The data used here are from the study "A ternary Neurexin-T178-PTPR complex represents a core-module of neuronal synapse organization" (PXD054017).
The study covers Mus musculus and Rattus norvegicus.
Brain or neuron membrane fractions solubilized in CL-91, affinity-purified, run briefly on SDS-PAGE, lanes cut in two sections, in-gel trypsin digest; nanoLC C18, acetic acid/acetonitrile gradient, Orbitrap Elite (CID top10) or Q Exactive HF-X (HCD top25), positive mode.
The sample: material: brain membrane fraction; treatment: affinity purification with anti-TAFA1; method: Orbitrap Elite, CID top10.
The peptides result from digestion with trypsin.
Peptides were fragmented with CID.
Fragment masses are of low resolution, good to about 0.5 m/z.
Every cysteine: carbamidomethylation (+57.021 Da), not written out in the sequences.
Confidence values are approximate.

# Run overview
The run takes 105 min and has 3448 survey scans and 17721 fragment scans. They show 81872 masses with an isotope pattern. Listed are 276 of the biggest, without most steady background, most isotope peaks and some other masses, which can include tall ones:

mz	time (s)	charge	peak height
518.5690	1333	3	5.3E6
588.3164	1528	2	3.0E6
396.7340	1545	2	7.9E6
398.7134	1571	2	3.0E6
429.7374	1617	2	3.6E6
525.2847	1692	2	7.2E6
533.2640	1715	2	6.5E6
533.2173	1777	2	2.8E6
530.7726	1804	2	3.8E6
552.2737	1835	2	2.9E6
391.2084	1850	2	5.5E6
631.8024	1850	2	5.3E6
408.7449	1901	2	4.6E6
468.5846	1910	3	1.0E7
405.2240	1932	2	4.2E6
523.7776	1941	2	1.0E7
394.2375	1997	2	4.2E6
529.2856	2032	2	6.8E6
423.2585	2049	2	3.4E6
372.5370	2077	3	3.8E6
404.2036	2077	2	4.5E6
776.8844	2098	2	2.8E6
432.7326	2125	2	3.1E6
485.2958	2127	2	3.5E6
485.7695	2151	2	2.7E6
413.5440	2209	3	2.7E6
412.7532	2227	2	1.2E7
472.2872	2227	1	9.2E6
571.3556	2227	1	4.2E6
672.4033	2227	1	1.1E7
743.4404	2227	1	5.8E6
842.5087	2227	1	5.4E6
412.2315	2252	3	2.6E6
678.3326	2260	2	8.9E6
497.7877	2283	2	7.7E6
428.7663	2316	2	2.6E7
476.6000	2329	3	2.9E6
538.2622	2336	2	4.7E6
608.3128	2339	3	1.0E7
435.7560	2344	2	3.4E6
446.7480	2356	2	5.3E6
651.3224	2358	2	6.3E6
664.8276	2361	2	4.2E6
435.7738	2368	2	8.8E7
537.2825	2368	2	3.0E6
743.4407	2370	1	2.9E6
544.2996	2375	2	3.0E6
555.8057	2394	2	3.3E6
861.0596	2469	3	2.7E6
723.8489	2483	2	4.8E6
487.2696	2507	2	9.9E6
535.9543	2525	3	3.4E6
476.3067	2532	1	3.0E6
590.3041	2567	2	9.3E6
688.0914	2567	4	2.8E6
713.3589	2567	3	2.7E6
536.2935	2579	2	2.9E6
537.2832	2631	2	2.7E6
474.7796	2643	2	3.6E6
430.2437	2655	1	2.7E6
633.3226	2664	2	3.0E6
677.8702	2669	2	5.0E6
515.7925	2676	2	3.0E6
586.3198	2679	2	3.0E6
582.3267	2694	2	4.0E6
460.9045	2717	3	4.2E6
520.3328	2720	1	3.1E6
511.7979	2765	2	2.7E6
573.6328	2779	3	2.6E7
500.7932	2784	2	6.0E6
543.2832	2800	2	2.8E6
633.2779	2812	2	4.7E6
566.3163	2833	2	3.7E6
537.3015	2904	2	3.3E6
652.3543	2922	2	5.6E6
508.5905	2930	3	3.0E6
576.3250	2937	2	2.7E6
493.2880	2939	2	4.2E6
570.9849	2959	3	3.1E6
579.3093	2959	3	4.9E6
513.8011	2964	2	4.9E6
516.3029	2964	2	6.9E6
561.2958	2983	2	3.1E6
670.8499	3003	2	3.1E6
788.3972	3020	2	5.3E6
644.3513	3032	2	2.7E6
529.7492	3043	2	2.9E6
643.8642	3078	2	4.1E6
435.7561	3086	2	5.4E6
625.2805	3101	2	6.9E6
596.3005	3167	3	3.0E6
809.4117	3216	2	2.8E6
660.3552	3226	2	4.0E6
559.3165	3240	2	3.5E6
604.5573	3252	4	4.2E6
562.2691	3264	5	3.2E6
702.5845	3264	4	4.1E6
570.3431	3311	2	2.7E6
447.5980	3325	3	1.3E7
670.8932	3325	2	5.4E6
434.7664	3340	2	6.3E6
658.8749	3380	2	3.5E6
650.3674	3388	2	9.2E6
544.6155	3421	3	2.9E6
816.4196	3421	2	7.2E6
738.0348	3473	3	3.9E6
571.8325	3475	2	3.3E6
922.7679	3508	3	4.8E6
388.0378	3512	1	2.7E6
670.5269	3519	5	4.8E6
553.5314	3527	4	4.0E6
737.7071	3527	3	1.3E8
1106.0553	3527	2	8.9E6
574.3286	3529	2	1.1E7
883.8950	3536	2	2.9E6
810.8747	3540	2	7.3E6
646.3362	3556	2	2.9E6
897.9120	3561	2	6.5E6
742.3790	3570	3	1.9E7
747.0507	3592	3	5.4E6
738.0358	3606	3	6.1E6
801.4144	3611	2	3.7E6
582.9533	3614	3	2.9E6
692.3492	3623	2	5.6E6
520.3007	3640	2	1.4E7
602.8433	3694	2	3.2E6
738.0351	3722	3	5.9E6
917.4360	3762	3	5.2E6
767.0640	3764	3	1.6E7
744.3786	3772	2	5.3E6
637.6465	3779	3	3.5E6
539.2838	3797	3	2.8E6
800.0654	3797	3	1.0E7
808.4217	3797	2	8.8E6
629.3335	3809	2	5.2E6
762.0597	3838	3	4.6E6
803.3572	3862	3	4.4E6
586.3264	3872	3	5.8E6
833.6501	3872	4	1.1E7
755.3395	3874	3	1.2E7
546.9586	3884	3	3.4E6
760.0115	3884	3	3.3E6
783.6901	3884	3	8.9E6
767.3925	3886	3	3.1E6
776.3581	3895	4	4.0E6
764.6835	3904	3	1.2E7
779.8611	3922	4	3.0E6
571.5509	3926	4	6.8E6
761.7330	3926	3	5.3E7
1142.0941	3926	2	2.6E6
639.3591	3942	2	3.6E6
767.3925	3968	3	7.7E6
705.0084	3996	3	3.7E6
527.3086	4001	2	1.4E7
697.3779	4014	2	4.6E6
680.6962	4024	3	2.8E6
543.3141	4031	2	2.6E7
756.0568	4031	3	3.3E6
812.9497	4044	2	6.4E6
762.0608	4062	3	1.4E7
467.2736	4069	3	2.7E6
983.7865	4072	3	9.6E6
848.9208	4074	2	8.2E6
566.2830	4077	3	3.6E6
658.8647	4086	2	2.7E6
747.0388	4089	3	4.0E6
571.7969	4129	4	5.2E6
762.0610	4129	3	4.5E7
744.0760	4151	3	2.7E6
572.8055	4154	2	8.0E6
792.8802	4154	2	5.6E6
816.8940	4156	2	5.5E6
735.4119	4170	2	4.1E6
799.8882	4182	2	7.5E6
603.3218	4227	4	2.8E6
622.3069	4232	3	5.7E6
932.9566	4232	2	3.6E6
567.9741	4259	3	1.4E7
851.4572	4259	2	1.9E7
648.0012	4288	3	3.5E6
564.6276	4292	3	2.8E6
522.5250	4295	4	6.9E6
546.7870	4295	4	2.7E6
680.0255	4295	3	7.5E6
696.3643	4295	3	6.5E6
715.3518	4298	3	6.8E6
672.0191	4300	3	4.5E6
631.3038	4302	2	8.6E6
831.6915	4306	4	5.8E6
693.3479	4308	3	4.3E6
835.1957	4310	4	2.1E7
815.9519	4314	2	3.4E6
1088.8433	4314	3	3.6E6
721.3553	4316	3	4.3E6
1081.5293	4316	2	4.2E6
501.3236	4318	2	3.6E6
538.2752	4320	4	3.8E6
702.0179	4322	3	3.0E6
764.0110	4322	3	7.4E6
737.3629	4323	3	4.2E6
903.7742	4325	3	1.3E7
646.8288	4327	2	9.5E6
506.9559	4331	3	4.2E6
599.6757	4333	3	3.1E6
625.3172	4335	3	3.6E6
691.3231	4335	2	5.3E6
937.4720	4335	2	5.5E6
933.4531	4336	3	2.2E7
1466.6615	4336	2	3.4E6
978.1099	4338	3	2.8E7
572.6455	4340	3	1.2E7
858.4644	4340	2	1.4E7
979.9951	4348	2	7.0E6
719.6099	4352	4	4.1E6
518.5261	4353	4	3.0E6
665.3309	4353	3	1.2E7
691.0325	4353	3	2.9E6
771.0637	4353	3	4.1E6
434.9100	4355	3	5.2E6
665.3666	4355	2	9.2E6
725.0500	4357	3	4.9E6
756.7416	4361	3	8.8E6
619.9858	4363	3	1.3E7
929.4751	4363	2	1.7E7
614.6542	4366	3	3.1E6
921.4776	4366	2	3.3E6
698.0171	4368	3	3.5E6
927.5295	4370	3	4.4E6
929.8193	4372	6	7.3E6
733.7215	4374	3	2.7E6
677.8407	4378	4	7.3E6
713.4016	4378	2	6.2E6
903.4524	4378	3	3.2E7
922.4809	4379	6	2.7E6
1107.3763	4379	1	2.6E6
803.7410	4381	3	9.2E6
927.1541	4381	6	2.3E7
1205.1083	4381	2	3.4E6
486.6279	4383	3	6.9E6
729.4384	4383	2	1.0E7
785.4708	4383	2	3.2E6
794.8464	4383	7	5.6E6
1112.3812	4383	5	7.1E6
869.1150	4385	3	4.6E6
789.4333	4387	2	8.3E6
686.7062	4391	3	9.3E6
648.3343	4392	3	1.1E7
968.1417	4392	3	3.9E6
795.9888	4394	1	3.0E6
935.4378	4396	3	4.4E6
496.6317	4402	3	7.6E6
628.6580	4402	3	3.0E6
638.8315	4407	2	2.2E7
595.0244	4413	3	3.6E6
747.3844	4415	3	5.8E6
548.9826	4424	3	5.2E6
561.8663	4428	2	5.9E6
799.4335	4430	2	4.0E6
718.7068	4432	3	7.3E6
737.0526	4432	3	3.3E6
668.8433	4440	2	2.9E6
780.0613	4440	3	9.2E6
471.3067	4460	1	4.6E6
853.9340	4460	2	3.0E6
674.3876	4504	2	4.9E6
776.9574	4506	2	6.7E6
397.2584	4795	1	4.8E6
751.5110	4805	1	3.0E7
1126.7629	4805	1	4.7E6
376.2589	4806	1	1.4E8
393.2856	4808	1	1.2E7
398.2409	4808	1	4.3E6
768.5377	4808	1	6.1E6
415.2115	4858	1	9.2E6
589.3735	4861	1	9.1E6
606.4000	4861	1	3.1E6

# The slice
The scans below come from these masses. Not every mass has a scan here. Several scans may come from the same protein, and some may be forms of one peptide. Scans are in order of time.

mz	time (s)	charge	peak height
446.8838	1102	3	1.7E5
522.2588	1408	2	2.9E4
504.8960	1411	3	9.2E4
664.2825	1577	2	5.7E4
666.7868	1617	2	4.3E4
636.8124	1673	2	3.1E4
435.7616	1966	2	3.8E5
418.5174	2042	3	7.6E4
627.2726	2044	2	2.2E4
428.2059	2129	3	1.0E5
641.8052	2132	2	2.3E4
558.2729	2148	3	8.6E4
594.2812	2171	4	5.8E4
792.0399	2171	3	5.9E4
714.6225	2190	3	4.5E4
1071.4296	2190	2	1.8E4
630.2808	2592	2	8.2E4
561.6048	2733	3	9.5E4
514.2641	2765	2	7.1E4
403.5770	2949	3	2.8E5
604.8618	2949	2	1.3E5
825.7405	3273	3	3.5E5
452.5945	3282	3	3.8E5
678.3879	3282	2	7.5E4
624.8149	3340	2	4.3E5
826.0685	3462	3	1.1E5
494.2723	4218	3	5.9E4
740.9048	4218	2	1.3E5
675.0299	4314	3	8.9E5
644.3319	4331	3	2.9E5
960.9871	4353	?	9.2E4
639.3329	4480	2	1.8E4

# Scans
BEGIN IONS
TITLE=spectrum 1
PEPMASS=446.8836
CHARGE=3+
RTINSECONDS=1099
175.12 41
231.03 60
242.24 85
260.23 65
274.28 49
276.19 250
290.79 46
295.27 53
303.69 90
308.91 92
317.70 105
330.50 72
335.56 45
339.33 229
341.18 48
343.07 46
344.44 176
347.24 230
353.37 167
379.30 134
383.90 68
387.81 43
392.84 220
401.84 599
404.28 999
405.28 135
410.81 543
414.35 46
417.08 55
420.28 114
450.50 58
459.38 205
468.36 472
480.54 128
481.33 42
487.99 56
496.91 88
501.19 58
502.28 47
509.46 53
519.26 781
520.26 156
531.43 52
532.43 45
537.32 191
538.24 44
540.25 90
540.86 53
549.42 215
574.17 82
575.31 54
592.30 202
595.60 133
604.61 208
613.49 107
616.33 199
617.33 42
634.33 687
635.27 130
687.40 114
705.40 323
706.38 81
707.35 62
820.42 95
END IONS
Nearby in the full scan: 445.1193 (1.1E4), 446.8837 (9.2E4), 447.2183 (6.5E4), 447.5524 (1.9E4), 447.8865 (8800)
Best match: LQHTGPADDGATR 99%
From: Plakophilin-4 (Pkp4, Q68FH0)
Fragment assignments: 175.12 is y1 | 276.19 is y2 | 347.24 is y3 | 404.28 is y4 | 519.26 is y5 | 401.84 is y8^2+ | 549.42 is y11^2+ | 613.49 is y12^2+ | 242.24 is b2 | 379.30 is b3 | 537.32 is b5 | 820.42 is b8 | 410.81 is b8^2+ | 468.36 is b9^2+ | 496.91 is b10^2+ | 501.19 is y5-H2O | 392.84 is y8-H2O^2+ | 459.38 is b9-H2O^2+ | 308.91 is b6-H2O^2+ or y6-H2O^2+ | 317.70 is y6^2+ or b6^2+ | 344.44 is b7-H2O^2+ or y7-H2O^2+ | 353.37 is y7^2+ or b7^2+ | 616.33 is b6-H2O or y6-H2O | 634.33 is y6 or b6 | 705.40 is y7 or b7 | 405.28 is y4 isotope | 538.24 is b5 isotope

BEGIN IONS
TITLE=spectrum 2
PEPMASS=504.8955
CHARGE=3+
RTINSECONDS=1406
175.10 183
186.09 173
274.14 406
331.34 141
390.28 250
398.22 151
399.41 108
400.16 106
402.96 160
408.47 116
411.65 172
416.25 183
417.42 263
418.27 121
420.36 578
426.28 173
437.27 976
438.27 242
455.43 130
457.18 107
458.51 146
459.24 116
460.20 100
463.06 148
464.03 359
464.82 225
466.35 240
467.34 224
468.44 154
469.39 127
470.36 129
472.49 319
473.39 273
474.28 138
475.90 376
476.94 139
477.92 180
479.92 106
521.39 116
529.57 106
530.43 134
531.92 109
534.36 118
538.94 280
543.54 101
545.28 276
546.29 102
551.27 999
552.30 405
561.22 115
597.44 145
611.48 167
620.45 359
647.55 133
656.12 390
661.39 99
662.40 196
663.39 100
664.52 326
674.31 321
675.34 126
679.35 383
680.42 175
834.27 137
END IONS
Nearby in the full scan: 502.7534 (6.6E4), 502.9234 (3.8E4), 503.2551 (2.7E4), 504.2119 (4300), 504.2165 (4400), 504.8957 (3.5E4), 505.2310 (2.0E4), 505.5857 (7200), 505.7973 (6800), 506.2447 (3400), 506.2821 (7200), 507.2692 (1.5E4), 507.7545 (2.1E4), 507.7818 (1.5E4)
Best match: GKTEEECQNYVR 99%
From: Semaphorin-5B (Sema5b, Q60519)
Fragment assignments: 175.10 is y1 | 274.14 is y2 | 437.27 is y3 | 551.27 is y4 | 679.35 is y5 | 420.36 is y6^2+ | 664.52 is y10^2+ | 186.09 is b2 | 416.25 is b4 | 545.28 is b5 | 674.31 is b6 | 834.27 is b7 | 538.94 is b9^2+ | 620.45 is b10^2+ | 398.22 is b4-H2O | 661.39 is y5-H2O or b11-NH3^2+ | 438.27 is y3 isotope | 546.29 is b5 isotope | 552.30 is y4 isotope | 675.34 is b6 isotope | 680.42 is y5 isotope

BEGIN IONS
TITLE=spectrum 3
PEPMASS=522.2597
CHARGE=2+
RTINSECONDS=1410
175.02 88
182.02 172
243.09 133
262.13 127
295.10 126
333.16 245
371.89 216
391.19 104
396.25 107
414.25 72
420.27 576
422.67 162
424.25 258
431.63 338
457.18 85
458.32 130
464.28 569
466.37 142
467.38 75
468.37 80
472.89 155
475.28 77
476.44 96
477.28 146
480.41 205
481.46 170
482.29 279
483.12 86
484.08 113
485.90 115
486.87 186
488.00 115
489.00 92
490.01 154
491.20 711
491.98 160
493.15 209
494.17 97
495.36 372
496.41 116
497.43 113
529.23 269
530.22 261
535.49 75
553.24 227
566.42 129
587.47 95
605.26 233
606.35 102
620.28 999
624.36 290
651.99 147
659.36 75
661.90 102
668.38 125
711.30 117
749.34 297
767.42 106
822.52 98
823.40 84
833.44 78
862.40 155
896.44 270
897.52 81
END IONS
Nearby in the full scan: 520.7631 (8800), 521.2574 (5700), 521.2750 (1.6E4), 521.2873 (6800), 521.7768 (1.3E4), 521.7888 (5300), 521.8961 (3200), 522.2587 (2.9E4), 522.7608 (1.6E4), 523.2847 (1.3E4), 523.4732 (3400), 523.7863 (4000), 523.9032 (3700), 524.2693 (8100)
Best match: not identified

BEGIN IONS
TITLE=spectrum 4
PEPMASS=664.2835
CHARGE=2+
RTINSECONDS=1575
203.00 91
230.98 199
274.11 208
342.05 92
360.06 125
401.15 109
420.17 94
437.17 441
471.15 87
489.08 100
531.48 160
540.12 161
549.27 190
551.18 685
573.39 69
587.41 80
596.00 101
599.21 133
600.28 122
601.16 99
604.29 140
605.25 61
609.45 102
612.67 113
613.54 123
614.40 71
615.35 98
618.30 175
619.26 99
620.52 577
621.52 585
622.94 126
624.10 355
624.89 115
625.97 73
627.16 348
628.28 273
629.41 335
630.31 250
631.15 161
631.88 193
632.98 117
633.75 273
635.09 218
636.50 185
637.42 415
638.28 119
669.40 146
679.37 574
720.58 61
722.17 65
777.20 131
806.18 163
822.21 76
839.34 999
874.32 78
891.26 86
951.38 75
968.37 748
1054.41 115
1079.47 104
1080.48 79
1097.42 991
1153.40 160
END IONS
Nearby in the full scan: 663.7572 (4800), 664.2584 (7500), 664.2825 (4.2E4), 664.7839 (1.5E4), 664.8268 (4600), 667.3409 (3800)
Compared with scan 2, this peptide measures about 185.11 Da lighter. Recurring here: that scan's y2, y3, y4 and y5. Shifted by that mass: that scan's b4 to 230.98 (b2 here), b5 to 360.06 (b3 here), b6 to 489.08 (b4 here).
Best match: TEEECQNYVR 99%
From: Semaphorin-5B (Sema5b, Q60519)
Fragment assignments: 274.11 is y2 | 437.17 is y3 | 551.18 is y4 | 679.37 is y5 | 839.34 is y6 | 968.37 is y7 | 1097.42 is y8 | 549.27 is y8^2+ | 230.98 is b2 | 360.06 is b3 | 489.08 is b4 | 777.20 is b6 | 891.26 is b7 | 1054.41 is b8 | 1153.40 is b9 | 822.21 is y6-NH3 | 951.38 is y7-NH3 | 342.05 is b3-H2O | 471.15 is b4-H2O | 874.32 is b7-NH3 | 203.00 is a2 | 420.17 is y3-NH3 or y6^2+

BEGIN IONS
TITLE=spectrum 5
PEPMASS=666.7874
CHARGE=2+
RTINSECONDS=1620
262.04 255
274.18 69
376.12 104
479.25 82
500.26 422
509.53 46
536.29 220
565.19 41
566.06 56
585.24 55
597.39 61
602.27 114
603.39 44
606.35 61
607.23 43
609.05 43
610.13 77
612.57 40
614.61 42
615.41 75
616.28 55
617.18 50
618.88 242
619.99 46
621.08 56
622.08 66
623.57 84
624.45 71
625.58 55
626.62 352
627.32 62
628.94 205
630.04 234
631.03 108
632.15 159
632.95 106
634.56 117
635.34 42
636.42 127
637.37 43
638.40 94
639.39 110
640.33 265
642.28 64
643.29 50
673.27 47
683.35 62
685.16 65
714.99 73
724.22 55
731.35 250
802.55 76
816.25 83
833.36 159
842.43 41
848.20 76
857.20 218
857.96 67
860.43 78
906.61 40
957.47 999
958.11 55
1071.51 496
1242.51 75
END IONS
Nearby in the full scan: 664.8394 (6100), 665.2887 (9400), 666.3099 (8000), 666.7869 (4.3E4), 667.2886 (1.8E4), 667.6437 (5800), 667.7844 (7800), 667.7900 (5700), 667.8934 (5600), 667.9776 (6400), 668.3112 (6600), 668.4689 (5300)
Best match: TCNPEACPEVR 99%
From: Semaphorin-5B (Sema5b, Q60519)
Fragment assignments: 274.18 is y2 | 500.26 is y4 | 731.35 is y6 | 860.43 is y7 | 957.47 is y8 | 479.25 is y8^2+ | 1071.51 is y9 | 536.29 is y9^2+ | 262.04 is b2 | 376.12 is b3 | 602.27 is b5 | 673.27 is b6 | 833.36 is b7 | 642.28 is y5-H2O | 842.43 is y7-H2O | 585.24 is b5-NH3 | 816.25 is b7-NH3 | 603.39 is b5 isotope

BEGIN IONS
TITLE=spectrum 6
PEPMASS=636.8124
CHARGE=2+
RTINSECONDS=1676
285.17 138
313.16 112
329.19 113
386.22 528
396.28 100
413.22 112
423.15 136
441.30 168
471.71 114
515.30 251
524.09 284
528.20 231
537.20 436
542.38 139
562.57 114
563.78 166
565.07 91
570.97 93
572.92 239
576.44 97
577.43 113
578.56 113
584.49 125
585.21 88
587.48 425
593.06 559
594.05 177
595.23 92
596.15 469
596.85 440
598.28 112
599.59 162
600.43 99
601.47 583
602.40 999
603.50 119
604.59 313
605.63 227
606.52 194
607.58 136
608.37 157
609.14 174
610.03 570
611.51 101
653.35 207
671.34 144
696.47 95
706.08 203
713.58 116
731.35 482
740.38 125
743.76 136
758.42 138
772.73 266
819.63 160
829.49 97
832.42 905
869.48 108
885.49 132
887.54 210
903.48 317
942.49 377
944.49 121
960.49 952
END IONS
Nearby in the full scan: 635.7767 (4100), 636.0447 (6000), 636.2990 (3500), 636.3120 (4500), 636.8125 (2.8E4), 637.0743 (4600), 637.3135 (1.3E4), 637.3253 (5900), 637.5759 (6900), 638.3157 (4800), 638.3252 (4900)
Best match: GAALGATESEGPGR 99%
From: Potassium/sodium hyperpolarization-activated cyclic nucleotide-gated channel 4 (Hcn4, O70507)
Fragment assignments: 329.19 is y3 | 386.22 is y4 | 515.30 is y5 | 602.40 is y6 | 731.35 is y7 | 832.42 is y8 | 903.48 is y9 | 960.49 is y10 | 537.20 is y11^2+ | 572.92 is y12^2+ | 608.37 is y13^2+ | 313.16 is b4 | 441.30 is b6 | 542.38 is b7 | 671.34 is b8 | 758.42 is b9 | 887.54 is b10 | 944.49 is b11 | 885.49 is y9-H2O | 653.35 is b8-H2O | 740.38 is b9-H2O | 869.48 is b10-H2O | 285.17 is a4 | 413.22 is a6 | 603.50 is y6 isotope

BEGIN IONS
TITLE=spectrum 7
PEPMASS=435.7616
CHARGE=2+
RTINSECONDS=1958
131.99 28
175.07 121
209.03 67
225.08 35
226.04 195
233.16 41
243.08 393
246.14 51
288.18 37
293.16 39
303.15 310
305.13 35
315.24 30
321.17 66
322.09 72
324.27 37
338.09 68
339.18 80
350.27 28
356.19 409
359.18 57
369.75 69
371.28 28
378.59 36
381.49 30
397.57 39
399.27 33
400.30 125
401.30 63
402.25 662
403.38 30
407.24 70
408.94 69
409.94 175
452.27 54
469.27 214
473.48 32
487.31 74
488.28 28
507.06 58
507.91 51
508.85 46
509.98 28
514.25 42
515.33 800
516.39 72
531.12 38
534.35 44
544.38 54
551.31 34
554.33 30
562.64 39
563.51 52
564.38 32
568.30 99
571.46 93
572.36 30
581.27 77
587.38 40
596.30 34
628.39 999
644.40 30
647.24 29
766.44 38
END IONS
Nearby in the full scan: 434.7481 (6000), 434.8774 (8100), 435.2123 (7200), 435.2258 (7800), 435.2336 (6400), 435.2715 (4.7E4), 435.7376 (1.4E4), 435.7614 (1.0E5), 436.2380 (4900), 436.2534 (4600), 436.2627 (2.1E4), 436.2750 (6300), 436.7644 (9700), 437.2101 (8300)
Best match: NQLIVGAR 99%
From: Semaphorin-5B (Sema5b, Q60519)
Fragment assignments: 175.07 is y1 | 246.14 is y2 | 303.15 is y3 | 402.25 is y4 | 515.33 is y5 | 628.39 is y6 | 243.08 is b2 | 356.19 is b3 | 469.27 is b4 | 568.30 is b5 | 225.08 is b2-H2O | 226.04 is b2-NH3 | 338.09 is b3-H2O | 339.18 is b3-NH3 | 452.27 is b4-NH3 | 551.31 is b5-NH3 | 403.38 is y4 isotope | 516.39 is y5 isotope

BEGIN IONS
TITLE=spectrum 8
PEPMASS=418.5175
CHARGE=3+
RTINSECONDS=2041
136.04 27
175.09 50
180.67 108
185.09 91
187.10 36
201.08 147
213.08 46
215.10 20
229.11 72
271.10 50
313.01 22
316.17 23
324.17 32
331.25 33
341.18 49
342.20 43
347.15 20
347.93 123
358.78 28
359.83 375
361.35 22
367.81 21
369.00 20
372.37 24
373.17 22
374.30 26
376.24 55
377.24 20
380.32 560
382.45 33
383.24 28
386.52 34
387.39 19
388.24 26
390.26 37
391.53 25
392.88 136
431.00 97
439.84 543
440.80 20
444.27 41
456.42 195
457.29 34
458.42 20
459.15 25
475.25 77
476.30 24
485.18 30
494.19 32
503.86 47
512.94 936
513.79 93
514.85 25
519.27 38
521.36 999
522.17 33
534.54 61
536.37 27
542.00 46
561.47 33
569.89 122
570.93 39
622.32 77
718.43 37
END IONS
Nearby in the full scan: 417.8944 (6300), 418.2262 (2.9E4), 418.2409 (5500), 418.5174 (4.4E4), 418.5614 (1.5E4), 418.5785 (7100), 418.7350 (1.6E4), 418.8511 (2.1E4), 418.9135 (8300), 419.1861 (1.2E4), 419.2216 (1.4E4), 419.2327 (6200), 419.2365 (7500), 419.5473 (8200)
Best match: DPYCGWDGKR 99%
From: Semaphorin-5B (Sema5b, Q60519)
Fragment assignments: 175.09 is y1 | 180.67 is y3^2+ | 475.25 is y4 | 331.25 is y5^2+ | 718.43 is y6 | 359.83 is y6^2+ | 439.84 is y7^2+ | 521.36 is y8^2+ | 347.93 is y8^3+ | 569.89 is y9^2+ | 380.32 is y9^3+ | 213.08 is b2 | 185.09 is a2 | 431.00 is y7-H2O^2+ or y7-NH3^2+ | 136.04 is immonium Y

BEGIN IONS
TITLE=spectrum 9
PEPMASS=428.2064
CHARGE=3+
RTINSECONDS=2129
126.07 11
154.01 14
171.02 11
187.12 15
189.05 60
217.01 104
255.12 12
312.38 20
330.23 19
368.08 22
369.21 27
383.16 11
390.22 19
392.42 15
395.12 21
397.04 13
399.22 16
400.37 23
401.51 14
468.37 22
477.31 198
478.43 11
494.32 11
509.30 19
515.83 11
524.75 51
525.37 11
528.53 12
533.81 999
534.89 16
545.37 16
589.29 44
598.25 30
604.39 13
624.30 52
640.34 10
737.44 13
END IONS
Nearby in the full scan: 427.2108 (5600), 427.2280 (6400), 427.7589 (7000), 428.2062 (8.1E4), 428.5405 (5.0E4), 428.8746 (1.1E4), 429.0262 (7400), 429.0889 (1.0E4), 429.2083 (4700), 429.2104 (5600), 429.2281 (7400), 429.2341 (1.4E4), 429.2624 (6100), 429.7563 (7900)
Best match: SELDTIDS[-18.0106]QHR 85%
From: Excitatory amino acid transporter 2 (Slc1a2, P43006)
Fragment assignments: 624.30 is y5 | 737.44 is y6 | 369.21 is y6^2+ | 533.81 is y9^2+ | 598.25 is y10^2+ | 217.01 is b2 | 468.37 is y8-H2O^2+ | 524.75 is y9-H2O^2+ | 589.29 is y10-H2O^2+ | 189.05 is a2 | 477.31 is y8^2+ or b9-H2O^2+

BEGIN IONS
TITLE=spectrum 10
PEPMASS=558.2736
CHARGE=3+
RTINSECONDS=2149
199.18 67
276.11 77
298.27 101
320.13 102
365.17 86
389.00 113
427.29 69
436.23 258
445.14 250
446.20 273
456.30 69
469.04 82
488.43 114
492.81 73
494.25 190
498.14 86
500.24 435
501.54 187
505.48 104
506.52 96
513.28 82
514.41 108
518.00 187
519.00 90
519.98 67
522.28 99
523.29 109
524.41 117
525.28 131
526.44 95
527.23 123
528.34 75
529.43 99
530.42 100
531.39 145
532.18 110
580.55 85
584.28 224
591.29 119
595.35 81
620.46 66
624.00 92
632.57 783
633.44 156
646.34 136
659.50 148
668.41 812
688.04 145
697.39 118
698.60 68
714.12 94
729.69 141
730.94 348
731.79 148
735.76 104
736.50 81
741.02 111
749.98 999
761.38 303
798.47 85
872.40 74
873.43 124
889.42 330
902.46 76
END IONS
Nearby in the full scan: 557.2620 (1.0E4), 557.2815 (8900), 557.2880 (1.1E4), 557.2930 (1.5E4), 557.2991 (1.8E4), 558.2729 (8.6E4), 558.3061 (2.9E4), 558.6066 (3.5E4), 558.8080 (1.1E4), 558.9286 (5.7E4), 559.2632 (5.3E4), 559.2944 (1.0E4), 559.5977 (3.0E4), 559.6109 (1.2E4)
Best match: SSYASQHSQLGQE[-18.0106]LR 85%
From: Plakophilin-4 (Pkp4, Q68FH0)
Fragment assignments: 527.23 is y4 | 584.28 is y5 | 697.39 is y6 | 525.28 is y9^2+ | 632.57 is y11^2+ | 668.41 is y12^2+ | 500.24 is y13^3+ | 761.38 is b7 | 320.13 is b3-H2O | 741.02 is b14-H2O^2+ or y13-H2O^2+ | 749.98 is y13^2+ or b14^2+

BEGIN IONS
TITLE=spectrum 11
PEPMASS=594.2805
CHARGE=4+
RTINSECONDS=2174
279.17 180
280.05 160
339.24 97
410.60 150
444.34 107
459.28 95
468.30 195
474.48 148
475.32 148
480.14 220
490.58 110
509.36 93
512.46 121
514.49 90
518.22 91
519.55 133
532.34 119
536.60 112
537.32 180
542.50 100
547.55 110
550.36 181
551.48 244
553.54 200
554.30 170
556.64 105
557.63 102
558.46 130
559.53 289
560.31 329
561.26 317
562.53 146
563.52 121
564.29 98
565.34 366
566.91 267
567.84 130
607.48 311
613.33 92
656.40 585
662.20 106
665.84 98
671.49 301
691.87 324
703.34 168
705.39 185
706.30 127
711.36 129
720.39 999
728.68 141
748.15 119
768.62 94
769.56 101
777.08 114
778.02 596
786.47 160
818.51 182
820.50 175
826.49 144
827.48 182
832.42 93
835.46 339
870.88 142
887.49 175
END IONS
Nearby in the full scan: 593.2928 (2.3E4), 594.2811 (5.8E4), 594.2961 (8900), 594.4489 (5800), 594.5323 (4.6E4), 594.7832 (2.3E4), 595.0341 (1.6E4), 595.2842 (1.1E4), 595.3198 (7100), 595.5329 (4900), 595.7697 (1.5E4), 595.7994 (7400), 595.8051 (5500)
Compared with scan 1, the neutral mass is about 1035.46 Da heavier. Recurring here: scan 1's b5, b8 and b9^2+.
Best match: LQHTGPADDGATRS[+79.9663]PSIDSIQK 95%
From: Plakophilin-4 (Pkp4, Q68FH0)
Fragment assignments: 475.32 is y4 | 703.34 is y6 | 887.49 is y8 | 656.40 is y11^2+ | 691.87 is y12^2+ | 720.39 is y13^2+ | 778.02 is y14^2+ | 835.46 is y15^2+ | 870.88 is y16^2+ | 537.32 is b5 | 705.39 is b7 | 820.50 is b8 | 468.30 is b9^2+ | 532.34 is b11^2+ | 671.49 is y13-H3PO4^2+

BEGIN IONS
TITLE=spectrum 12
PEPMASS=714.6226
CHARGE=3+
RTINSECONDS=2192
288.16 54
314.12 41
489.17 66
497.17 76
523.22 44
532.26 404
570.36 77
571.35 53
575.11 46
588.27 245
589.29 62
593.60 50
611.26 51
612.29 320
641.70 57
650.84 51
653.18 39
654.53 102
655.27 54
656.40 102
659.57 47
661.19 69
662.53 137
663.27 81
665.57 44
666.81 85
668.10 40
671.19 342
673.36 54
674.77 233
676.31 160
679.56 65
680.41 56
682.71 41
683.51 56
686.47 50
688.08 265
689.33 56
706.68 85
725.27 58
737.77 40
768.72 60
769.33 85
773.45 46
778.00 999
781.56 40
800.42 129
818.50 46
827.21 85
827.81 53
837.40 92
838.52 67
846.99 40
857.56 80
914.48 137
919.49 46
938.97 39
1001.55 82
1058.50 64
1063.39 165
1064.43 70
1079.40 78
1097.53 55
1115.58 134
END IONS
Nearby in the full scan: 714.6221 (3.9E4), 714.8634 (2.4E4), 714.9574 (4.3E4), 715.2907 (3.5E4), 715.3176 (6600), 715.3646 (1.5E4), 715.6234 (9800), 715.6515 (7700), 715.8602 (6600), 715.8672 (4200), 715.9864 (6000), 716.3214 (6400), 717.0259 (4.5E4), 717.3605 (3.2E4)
Best match: SCQLVTETCPEGGDCGESR 90%
From: Astrotactin-1 (Astn1, Q61137)
Fragment assignments: 837.40 is y8 | 1063.39 is y10 | 532.26 is y10^2+ | 612.29 is y11^2+ | 662.53 is y12^2+ | 778.00 is y14^2+ | 827.21 is y15^2+ | 489.17 is b4 | 588.27 is b5 | 919.49 is b8 | 1079.40 is b9 | 671.19 is b6-H2O | 800.42 is b7-H2O | 589.29 is b5 isotope | 1064.43 is y10 isotope

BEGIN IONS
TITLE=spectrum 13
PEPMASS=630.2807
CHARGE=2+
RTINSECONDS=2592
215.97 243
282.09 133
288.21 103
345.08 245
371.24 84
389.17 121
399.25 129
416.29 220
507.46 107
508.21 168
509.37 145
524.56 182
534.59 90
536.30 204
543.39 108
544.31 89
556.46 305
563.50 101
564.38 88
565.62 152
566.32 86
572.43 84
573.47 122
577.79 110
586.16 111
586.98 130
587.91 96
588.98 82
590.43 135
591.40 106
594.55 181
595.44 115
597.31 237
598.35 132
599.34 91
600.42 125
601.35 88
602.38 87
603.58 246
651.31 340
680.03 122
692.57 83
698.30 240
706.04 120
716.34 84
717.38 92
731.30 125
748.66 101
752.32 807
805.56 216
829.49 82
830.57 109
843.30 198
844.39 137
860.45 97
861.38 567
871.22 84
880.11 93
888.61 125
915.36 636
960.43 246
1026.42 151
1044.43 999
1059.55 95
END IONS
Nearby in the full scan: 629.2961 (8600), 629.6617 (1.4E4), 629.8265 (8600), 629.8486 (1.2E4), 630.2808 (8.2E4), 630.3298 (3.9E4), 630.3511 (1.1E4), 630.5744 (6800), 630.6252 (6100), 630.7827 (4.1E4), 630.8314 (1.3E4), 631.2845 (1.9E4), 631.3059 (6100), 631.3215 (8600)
Best match: SQEYTDFVDR 99%
From: BMP/retinoic acid-inducible neural-specific protein 3 (Brinp3, Q499E0)
Fragment assignments: 389.17 is y3 | 536.30 is y4 | 651.31 is y5 | 752.32 is y6 | 915.36 is y7 | 1044.43 is y8 | 586.98 is y9^2+ | 215.97 is b2 | 345.08 is b3 | 508.21 is b4 | 871.22 is b7 | 1026.42 is y8-H2O

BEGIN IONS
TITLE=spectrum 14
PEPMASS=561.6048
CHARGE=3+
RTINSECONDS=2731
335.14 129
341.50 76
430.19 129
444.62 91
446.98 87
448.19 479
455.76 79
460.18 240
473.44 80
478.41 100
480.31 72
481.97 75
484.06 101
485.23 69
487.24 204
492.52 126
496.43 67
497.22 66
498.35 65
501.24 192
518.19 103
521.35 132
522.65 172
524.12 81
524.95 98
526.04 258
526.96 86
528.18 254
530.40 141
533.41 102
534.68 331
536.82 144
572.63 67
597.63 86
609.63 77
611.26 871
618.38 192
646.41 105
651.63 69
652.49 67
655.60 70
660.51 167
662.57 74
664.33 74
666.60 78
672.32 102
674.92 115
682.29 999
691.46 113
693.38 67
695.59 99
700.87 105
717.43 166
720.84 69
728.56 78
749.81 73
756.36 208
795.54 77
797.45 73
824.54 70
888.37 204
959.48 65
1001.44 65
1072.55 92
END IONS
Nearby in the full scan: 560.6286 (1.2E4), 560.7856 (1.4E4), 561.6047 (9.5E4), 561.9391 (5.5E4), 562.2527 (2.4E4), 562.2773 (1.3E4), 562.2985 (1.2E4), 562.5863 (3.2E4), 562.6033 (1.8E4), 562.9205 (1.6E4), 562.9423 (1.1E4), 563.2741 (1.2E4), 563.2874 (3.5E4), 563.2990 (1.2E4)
Best match: GNALKEDCIAYICR 99%
From: Misshapen-like kinase 1 (Mink1, Q9JM52)
Fragment assignments: 335.14 is y2 | 448.19 is y3 | 611.26 is y4 | 682.29 is y5 | 478.41 is y7^2+ | 720.84 is y11^2+ | 756.36 is y12^2+ | 888.37 is b8 | 444.62 is b8^2+ | 1001.44 is b9 | 501.24 is b9^2+ | 1072.55 is b10 | 536.82 is b10^2+ | 618.38 is b11^2+ | 674.92 is b12^2+ | 430.19 is y3-H2O

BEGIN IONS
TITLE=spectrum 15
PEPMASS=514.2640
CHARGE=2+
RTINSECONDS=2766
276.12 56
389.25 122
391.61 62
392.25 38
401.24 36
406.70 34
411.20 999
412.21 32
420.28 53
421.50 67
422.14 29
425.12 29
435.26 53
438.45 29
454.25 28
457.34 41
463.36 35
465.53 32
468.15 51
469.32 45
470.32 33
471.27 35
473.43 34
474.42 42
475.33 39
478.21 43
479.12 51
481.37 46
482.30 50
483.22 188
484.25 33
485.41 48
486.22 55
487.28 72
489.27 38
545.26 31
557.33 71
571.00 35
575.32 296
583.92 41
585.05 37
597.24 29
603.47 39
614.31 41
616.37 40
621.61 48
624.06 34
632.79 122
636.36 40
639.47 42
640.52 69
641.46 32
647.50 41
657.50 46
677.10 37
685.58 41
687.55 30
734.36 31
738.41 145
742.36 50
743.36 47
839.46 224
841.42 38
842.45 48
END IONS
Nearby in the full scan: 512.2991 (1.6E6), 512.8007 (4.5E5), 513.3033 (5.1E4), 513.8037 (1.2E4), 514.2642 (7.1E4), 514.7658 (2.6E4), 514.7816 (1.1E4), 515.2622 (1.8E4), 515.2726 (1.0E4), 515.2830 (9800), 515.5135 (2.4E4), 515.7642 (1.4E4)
Best match: TSTYWLTR 99%
From: BMP/retinoic acid-inducible neural-specific protein 3 (Brinp3, Q499E0)
Fragment assignments: 276.12 is y2 | 389.25 is y3 | 575.32 is y4 | 738.41 is y5 | 839.46 is y6 | 557.33 is y4-H2O | 411.20 is y6-H2O^2+ | 435.26 is b4-H2O | 734.36 is b6-H2O

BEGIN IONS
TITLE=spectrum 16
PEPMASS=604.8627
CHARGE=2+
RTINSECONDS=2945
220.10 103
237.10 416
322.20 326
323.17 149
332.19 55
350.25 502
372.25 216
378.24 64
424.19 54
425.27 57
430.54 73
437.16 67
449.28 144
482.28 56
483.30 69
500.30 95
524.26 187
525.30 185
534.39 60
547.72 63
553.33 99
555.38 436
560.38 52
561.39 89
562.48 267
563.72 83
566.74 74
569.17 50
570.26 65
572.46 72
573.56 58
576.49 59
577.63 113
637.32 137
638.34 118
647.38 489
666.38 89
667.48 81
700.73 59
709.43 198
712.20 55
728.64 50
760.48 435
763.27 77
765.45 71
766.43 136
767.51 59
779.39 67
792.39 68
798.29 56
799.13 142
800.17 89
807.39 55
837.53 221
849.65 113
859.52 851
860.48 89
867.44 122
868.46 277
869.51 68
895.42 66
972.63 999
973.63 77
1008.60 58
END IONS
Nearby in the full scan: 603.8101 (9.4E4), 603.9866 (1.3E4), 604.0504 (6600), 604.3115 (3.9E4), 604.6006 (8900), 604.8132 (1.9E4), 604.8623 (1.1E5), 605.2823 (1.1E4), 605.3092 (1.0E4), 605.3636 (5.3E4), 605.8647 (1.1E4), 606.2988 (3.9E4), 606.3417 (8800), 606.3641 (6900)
Best match: VHIVLFQPQK 99%
From: Metabotropic glutamate receptor 3 (Grm3, Q9QYS2)
Fragment assignments: 372.25 is y3 | 500.30 is y4 | 647.38 is y5 | 760.48 is y6 | 859.52 is y7 | 972.63 is y8 | 555.38 is y9^2+ | 237.10 is b2 | 350.25 is b3 | 449.28 is b4 | 562.48 is b5 | 709.43 is b6 | 837.53 is b7 | 482.28 is y4-H2O | 483.30 is y4-NH3 | 220.10 is b2-NH3 | 332.19 is b3-H2O | 322.20 is a3 | 534.39 is a5 | 860.48 is y7 isotope | 973.63 is y8 isotope

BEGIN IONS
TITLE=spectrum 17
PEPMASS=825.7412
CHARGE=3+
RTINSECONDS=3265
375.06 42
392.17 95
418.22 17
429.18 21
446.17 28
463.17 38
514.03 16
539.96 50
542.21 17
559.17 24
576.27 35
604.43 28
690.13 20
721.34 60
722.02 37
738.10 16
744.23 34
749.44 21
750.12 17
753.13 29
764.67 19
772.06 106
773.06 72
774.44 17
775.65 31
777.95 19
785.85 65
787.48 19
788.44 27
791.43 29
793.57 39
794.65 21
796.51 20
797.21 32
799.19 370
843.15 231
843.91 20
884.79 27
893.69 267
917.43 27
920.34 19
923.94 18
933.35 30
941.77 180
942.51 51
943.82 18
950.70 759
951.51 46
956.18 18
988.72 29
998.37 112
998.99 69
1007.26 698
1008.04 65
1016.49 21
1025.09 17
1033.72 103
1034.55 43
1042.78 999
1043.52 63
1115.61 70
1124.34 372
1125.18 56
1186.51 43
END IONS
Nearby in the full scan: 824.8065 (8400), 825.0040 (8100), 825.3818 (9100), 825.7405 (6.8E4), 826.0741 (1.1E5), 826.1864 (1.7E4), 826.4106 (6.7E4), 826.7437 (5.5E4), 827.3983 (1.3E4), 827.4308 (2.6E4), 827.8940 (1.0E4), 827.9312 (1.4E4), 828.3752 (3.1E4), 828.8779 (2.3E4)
Best match: NNYALNTAATYAEPYRPVQYR 99%
From: Plakophilin-4 (Pkp4, Q68FH0)
Fragment assignments: 721.34 is y11^2+ | 772.06 is y12^2+ | 843.15 is y14^2+ | 893.69 is y15^2+ | 950.70 is y16^2+ | 1007.26 is y17^2+ | 1042.78 is y18^2+ | 1124.34 is y19^2+ | 392.17 is b3 | 463.17 is b4 | 576.27 is b5 | 791.43 is b7 | 933.35 is b9 | 1033.72 is y18-H2O^2+ | 446.17 is b4-NH3 | 1016.49 is b10-H2O | 941.77 is y16-H2O^2+ or y16-NH3^2+ | 998.37 is y17-H2O^2+ or y17-NH3^2+

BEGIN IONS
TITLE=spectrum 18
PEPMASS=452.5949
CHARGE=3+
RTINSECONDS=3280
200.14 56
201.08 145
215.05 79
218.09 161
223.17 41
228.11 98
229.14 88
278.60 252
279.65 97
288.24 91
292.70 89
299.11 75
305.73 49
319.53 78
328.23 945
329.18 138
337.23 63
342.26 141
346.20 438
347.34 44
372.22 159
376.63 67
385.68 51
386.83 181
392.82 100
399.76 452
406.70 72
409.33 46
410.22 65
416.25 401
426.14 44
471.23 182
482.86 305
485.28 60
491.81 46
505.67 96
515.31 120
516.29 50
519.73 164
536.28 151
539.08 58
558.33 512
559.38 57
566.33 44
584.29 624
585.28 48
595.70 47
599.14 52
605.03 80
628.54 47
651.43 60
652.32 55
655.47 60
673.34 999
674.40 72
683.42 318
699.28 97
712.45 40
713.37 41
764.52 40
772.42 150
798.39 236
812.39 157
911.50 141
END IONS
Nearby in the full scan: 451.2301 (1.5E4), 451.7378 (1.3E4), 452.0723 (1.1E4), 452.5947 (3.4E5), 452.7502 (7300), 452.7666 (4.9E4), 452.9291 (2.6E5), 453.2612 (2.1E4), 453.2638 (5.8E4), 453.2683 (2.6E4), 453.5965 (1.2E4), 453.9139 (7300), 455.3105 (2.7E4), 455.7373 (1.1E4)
Best match: FSHLVVDLVQAK 99%
From: Semaphorin-5B (Sema5b, Q60519)
Fragment assignments: 218.09 is y2 | 346.20 is y3 | 223.17 is y4^2+ | 558.33 is y5 | 673.34 is y6 | 337.23 is y6^2+ | 772.42 is y7 | 386.83 is y7^2+ | 605.03 is y11^2+ | 372.22 is b3 | 485.28 is b4 | 584.29 is b5 | 292.70 is b5^2+ | 683.42 is b6 | 342.26 is b6^2+ | 798.39 is b7 | 399.76 is b7^2+ | 911.50 is b8 | 505.67 is b9^2+ | 200.14 is y2-H2O | 201.08 is y2-NH3 | 566.33 is b5-H2O | 328.23 is y3-H2O or y6-H2O^2+ | 559.38 is y5 isotope | 585.28 is b5 isotope | 674.40 is y6 isotope

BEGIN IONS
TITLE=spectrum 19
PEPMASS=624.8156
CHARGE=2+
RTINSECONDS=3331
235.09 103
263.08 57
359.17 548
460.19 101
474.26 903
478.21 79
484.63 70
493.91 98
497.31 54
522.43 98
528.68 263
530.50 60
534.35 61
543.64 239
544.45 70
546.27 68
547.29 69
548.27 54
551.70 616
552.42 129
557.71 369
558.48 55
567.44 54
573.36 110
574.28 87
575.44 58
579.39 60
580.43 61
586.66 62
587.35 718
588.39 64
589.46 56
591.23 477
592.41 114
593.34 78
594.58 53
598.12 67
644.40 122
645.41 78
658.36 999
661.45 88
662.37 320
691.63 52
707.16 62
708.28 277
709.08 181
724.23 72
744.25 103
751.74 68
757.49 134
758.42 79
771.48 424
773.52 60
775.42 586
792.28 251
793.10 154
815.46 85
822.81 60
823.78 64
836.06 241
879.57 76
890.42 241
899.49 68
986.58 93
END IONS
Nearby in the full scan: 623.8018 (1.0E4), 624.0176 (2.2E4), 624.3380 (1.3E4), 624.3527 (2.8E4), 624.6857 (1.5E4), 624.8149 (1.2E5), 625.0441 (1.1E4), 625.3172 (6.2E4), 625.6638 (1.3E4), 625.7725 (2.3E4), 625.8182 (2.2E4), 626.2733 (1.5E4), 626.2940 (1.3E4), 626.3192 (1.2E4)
Best match: DFSQLALDPSR 99%
From: Semaphorin-5B (Sema5b, Q60519)
Fragment assignments: 359.17 is y3 | 474.26 is y4 | 587.35 is y5 | 658.36 is y6 | 771.48 is y7 | 899.49 is y8 | 986.58 is y9 | 493.91 is y9^2+ | 567.44 is y10^2+ | 263.08 is b2 | 478.21 is b4 | 591.23 is b5 | 662.37 is b6 | 775.42 is b7 | 890.42 is b8 | 460.19 is b4-H2O | 573.36 is b5-H2O | 644.40 is b6-H2O | 757.49 is b7-H2O | 235.09 is a2 | 588.39 is y5 isotope | 592.41 is b5 isotope

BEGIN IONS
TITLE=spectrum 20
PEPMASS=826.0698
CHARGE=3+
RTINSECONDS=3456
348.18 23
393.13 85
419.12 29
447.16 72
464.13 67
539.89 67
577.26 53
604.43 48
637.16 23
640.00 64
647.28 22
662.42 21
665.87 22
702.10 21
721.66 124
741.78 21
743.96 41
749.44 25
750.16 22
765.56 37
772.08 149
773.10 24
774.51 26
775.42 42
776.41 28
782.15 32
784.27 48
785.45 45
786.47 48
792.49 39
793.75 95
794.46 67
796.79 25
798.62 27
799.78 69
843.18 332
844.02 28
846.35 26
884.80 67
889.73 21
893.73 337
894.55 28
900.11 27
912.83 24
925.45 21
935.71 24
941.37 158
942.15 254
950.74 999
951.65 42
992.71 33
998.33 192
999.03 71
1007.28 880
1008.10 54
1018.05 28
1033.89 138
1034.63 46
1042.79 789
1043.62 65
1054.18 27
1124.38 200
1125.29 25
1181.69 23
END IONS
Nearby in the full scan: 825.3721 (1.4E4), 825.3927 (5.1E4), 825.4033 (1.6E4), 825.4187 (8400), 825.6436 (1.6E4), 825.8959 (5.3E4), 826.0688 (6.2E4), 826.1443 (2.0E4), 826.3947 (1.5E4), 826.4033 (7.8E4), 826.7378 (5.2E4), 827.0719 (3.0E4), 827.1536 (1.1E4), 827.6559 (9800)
Against scan 17, this peptide measures about 0.99 Da heavier. Recurring here: scan 17's y11^2+, y12^2+, y14^2+, y15^2+, y16^2+, y17^2+, y18^2+ and y19^2+.
Best match: NN[+0.9840]YALNTAATYAEPYRPVQYR 70%; alternatively N[+0.9840]NYALNTAATYAEPYRPVQYR 25%
From: Plakophilin-4 (Pkp4, Q68FH0)
Fragment assignments, assuming the first: 662.42 is y5 | 640.00 is y10^2+ | 721.66 is y11^2+ | 772.08 is y12^2+ | 843.18 is y14^2+ | 893.73 is y15^2+ | 950.74 is y16^2+ | 1007.28 is y17^2+ | 1042.79 is y18^2+ | 1124.38 is y19^2+ | 393.13 is b3 | 464.13 is b4 | 577.26 is b5 | 792.49 is b7 | 941.37 is y16-H2O^2+ | 447.16 is b4-NH3 | 846.35 is b8-NH3 | 998.33 is y17-H2O^2+ or y17-NH3^2+ | 1033.89 is y18-H2O^2+ or y18-NH3^2+

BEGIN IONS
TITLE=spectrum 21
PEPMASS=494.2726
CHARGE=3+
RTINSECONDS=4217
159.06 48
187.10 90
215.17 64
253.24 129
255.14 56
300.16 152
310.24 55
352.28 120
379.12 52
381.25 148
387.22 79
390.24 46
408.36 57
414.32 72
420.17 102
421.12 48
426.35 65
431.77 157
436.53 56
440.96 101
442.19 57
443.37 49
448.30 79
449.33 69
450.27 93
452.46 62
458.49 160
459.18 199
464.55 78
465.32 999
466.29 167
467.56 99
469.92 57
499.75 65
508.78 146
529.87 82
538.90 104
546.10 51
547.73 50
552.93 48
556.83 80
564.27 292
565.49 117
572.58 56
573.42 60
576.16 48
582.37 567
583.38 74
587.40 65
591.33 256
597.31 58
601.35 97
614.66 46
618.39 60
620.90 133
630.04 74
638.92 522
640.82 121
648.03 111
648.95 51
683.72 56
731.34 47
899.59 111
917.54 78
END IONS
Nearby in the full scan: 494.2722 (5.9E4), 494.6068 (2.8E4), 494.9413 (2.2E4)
Best match: DALSTLTNTVIVPH 99%
From: Plakophilin-4 (Pkp4, Q68FH0)
Fragment assignments: 253.24 is y2 | 352.28 is y3 | 465.32 is y4 | 564.27 is y5 | 390.24 is y7^2+ | 440.96 is y8^2+ | 591.33 is y11^2+ | 648.03 is y12^2+ | 187.10 is b2 | 300.16 is b3 | 387.22 is b4 | 601.35 is b6 | 917.54 is b9 | 459.18 is b9^2+ | 508.78 is b10^2+ | 381.25 is y7-H2O^2+ | 431.77 is y8-H2O^2+ | 538.90 is y10-H2O^2+ | 582.37 is y11-H2O^2+ | 638.92 is y12-H2O^2+ | 450.27 is b9-H2O^2+ | 159.06 is a2 | 466.29 is y4 isotope

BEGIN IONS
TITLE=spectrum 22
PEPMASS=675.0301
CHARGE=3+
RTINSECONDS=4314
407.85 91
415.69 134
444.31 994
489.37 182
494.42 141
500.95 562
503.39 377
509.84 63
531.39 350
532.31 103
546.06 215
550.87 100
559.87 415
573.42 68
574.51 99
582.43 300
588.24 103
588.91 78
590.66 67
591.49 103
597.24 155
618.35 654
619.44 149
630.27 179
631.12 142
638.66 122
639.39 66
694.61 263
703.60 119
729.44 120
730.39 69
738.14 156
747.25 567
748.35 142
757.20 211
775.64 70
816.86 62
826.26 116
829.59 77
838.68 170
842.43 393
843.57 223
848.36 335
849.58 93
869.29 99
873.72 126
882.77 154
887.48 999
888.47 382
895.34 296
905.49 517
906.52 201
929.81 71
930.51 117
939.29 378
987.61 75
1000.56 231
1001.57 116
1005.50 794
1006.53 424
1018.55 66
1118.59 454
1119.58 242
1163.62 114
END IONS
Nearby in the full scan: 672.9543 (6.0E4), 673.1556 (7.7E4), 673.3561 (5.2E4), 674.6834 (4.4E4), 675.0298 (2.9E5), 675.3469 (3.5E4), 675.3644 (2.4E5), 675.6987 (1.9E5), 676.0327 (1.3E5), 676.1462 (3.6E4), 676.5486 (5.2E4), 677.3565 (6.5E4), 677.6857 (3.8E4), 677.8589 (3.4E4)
Best match: DTLYHVLYIGTESGTILK 99%
From: Semaphorin-5B (Sema5b, Q60519)
Fragment assignments: 531.39 is y5 | 618.35 is y6 | 848.36 is y8 | 905.49 is y9 | 1018.55 is y10 | 509.84 is y10^2+ | 591.49 is y11^2+ | 630.27 is b5 | 842.43 is b7 | 1005.50 is b8 | 503.39 is b8^2+ | 1118.59 is b9 | 559.87 is b9^2+ | 588.24 is b10^2+ | 703.60 is b12^2+ | 775.64 is b14^2+ | 882.77 is b16^2+ | 939.29 is b17^2+ | 1000.56 is y10-H2O | 1163.62 is y11-H2O | 987.61 is b8-H2O | 550.87 is b9-H2O^2+ | 816.86 is b15-H2O^2+ | 729.44 is b6 or y7-H2O | 747.25 is b13^2+ or y7 | 532.31 is y5 isotope | 619.44 is y6 isotope | 843.57 is b7 isotope | 906.52 is y9 isotope | 1001.57 is y10-H2O isotope | 1006.53 is b8 isotope | 1119.58 is b9 isotope

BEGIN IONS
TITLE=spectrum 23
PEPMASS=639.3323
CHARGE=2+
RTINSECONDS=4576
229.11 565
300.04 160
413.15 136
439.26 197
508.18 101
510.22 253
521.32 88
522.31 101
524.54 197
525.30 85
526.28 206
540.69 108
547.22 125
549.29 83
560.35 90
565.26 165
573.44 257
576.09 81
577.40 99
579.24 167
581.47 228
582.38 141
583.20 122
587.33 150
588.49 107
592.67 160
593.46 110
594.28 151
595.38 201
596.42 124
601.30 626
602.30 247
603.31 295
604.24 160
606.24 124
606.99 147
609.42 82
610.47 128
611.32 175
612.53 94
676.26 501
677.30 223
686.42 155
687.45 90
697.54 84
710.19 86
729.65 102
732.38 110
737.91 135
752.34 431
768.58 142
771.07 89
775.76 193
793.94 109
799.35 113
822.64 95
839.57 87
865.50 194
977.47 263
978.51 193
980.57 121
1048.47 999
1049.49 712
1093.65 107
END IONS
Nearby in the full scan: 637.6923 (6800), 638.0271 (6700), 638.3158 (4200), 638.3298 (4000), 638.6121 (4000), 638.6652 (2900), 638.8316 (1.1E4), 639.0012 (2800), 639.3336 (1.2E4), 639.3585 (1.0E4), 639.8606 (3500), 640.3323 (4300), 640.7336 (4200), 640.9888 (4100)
Best match: LALD[-18.0106]MEIATYR 45%; alternatively LALDME[-18.0106]IATYR 10%
From: Keratin, type II cytoskeletal 1 (Krt1, Q6IMF3, Rattus norvegicus) (or a close relative), a common contaminant, if the peptide is right
Fragment assignments, assuming the first: 439.26 is y3 | 510.22 is y4 | 752.34 is y6 | 980.57 is y8 | 1093.65 is y9 | 547.22 is y9^2+ | 526.28 is b5 | 839.57 is b8 | 508.18 is b5-H2O

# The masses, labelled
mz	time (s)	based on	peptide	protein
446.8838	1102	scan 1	LQHTGPADDGATR	Pkp4
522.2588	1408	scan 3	no label	-
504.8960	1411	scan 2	GKTEEECQNYVR	Sema5b
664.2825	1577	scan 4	TEEECQNYVR	Sema5b
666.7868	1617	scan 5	TCNPEACPEVR	Sema5b
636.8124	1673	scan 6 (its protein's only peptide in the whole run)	GAALGATESEGPGR	Hcn4 (rests on one peptide)
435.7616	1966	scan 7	NQLIVGAR	Sema5b
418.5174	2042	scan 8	DPYCGWDGKR	Sema5b
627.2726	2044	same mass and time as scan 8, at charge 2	DPYCGWDGKR	Sema5b
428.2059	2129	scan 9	SELDTIDS[-18.0106]QHR	Slc1a2
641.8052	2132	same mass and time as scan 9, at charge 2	SELDTIDS[-18.0106]QHR	Slc1a2
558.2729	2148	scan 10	SSYASQHSQLGQE[-18.0106]LR	Pkp4
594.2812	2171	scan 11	LQHTGPADDGATRS[+79.9663]PSIDSIQK	Pkp4
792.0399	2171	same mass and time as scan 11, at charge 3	LQHTGPADDGATRS[+79.9663]PSIDSIQK	Pkp4
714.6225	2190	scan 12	SCQLVTETCPEGGDCGESR	Astn1
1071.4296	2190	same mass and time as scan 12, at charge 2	SCQLVTETCPEGGDCGESR	Astn1
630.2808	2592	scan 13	SQEYTDFVDR	Brinp3
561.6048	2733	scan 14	GNALKEDCIAYICR	Mink1
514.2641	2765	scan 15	TSTYWLTR	Brinp3
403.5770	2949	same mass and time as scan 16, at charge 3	VHIVLFQPQK	Grm3
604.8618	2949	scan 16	VHIVLFQPQK	Grm3
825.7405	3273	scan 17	NNYALNTAATYAEPYRPVQYR	Pkp4
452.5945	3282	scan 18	FSHLVVDLVQAK	Sema5b
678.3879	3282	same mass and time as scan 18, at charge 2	FSHLVVDLVQAK	Sema5b
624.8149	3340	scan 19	DFSQLALDPSR	Sema5b
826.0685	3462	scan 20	NN[+0.9840]YALNTAATYAEPYRPVQYR (site uncertain)	Pkp4
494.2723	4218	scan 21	DALSTLTNTVIVPH	Pkp4
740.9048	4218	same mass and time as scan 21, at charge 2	DALSTLTNTVIVPH	Pkp4
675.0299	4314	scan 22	DTLYHVLYIGTESGTILK	Sema5b
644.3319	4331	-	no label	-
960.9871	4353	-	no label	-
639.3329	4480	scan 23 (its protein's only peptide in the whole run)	LALD[-18.0106]MEIATYR (only a guess)	Krt1 of Rattus norvegicus (or a close relative), a contaminant, if the peptide is right (rests on one peptide)

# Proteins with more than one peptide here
- Scans 1, 10, 11, 17, 20 and 21: 5 peptides of Plakophilin-4 (Pkp4, Q68FH0). These scans cover residues 387-401, 467-487, 496-517 and 654-667 of its 1190 residues.
- Scans 2, 4, 5, 7, 8, 18, 19 and 22: 8 peptides of Semaphorin-5B (Sema5b, Q60519). These scans cover residues 67-85, 118-129, 413-442, 512-521 and 706-716 of its 1093 residues.
- Scans 13 and 15: 2 peptides of BMP/retinoic acid-inducible neural-specific protein 3 (Brinp3, Q499E0). These scans cover residues 57-66 and 396-403 of its 766 residues.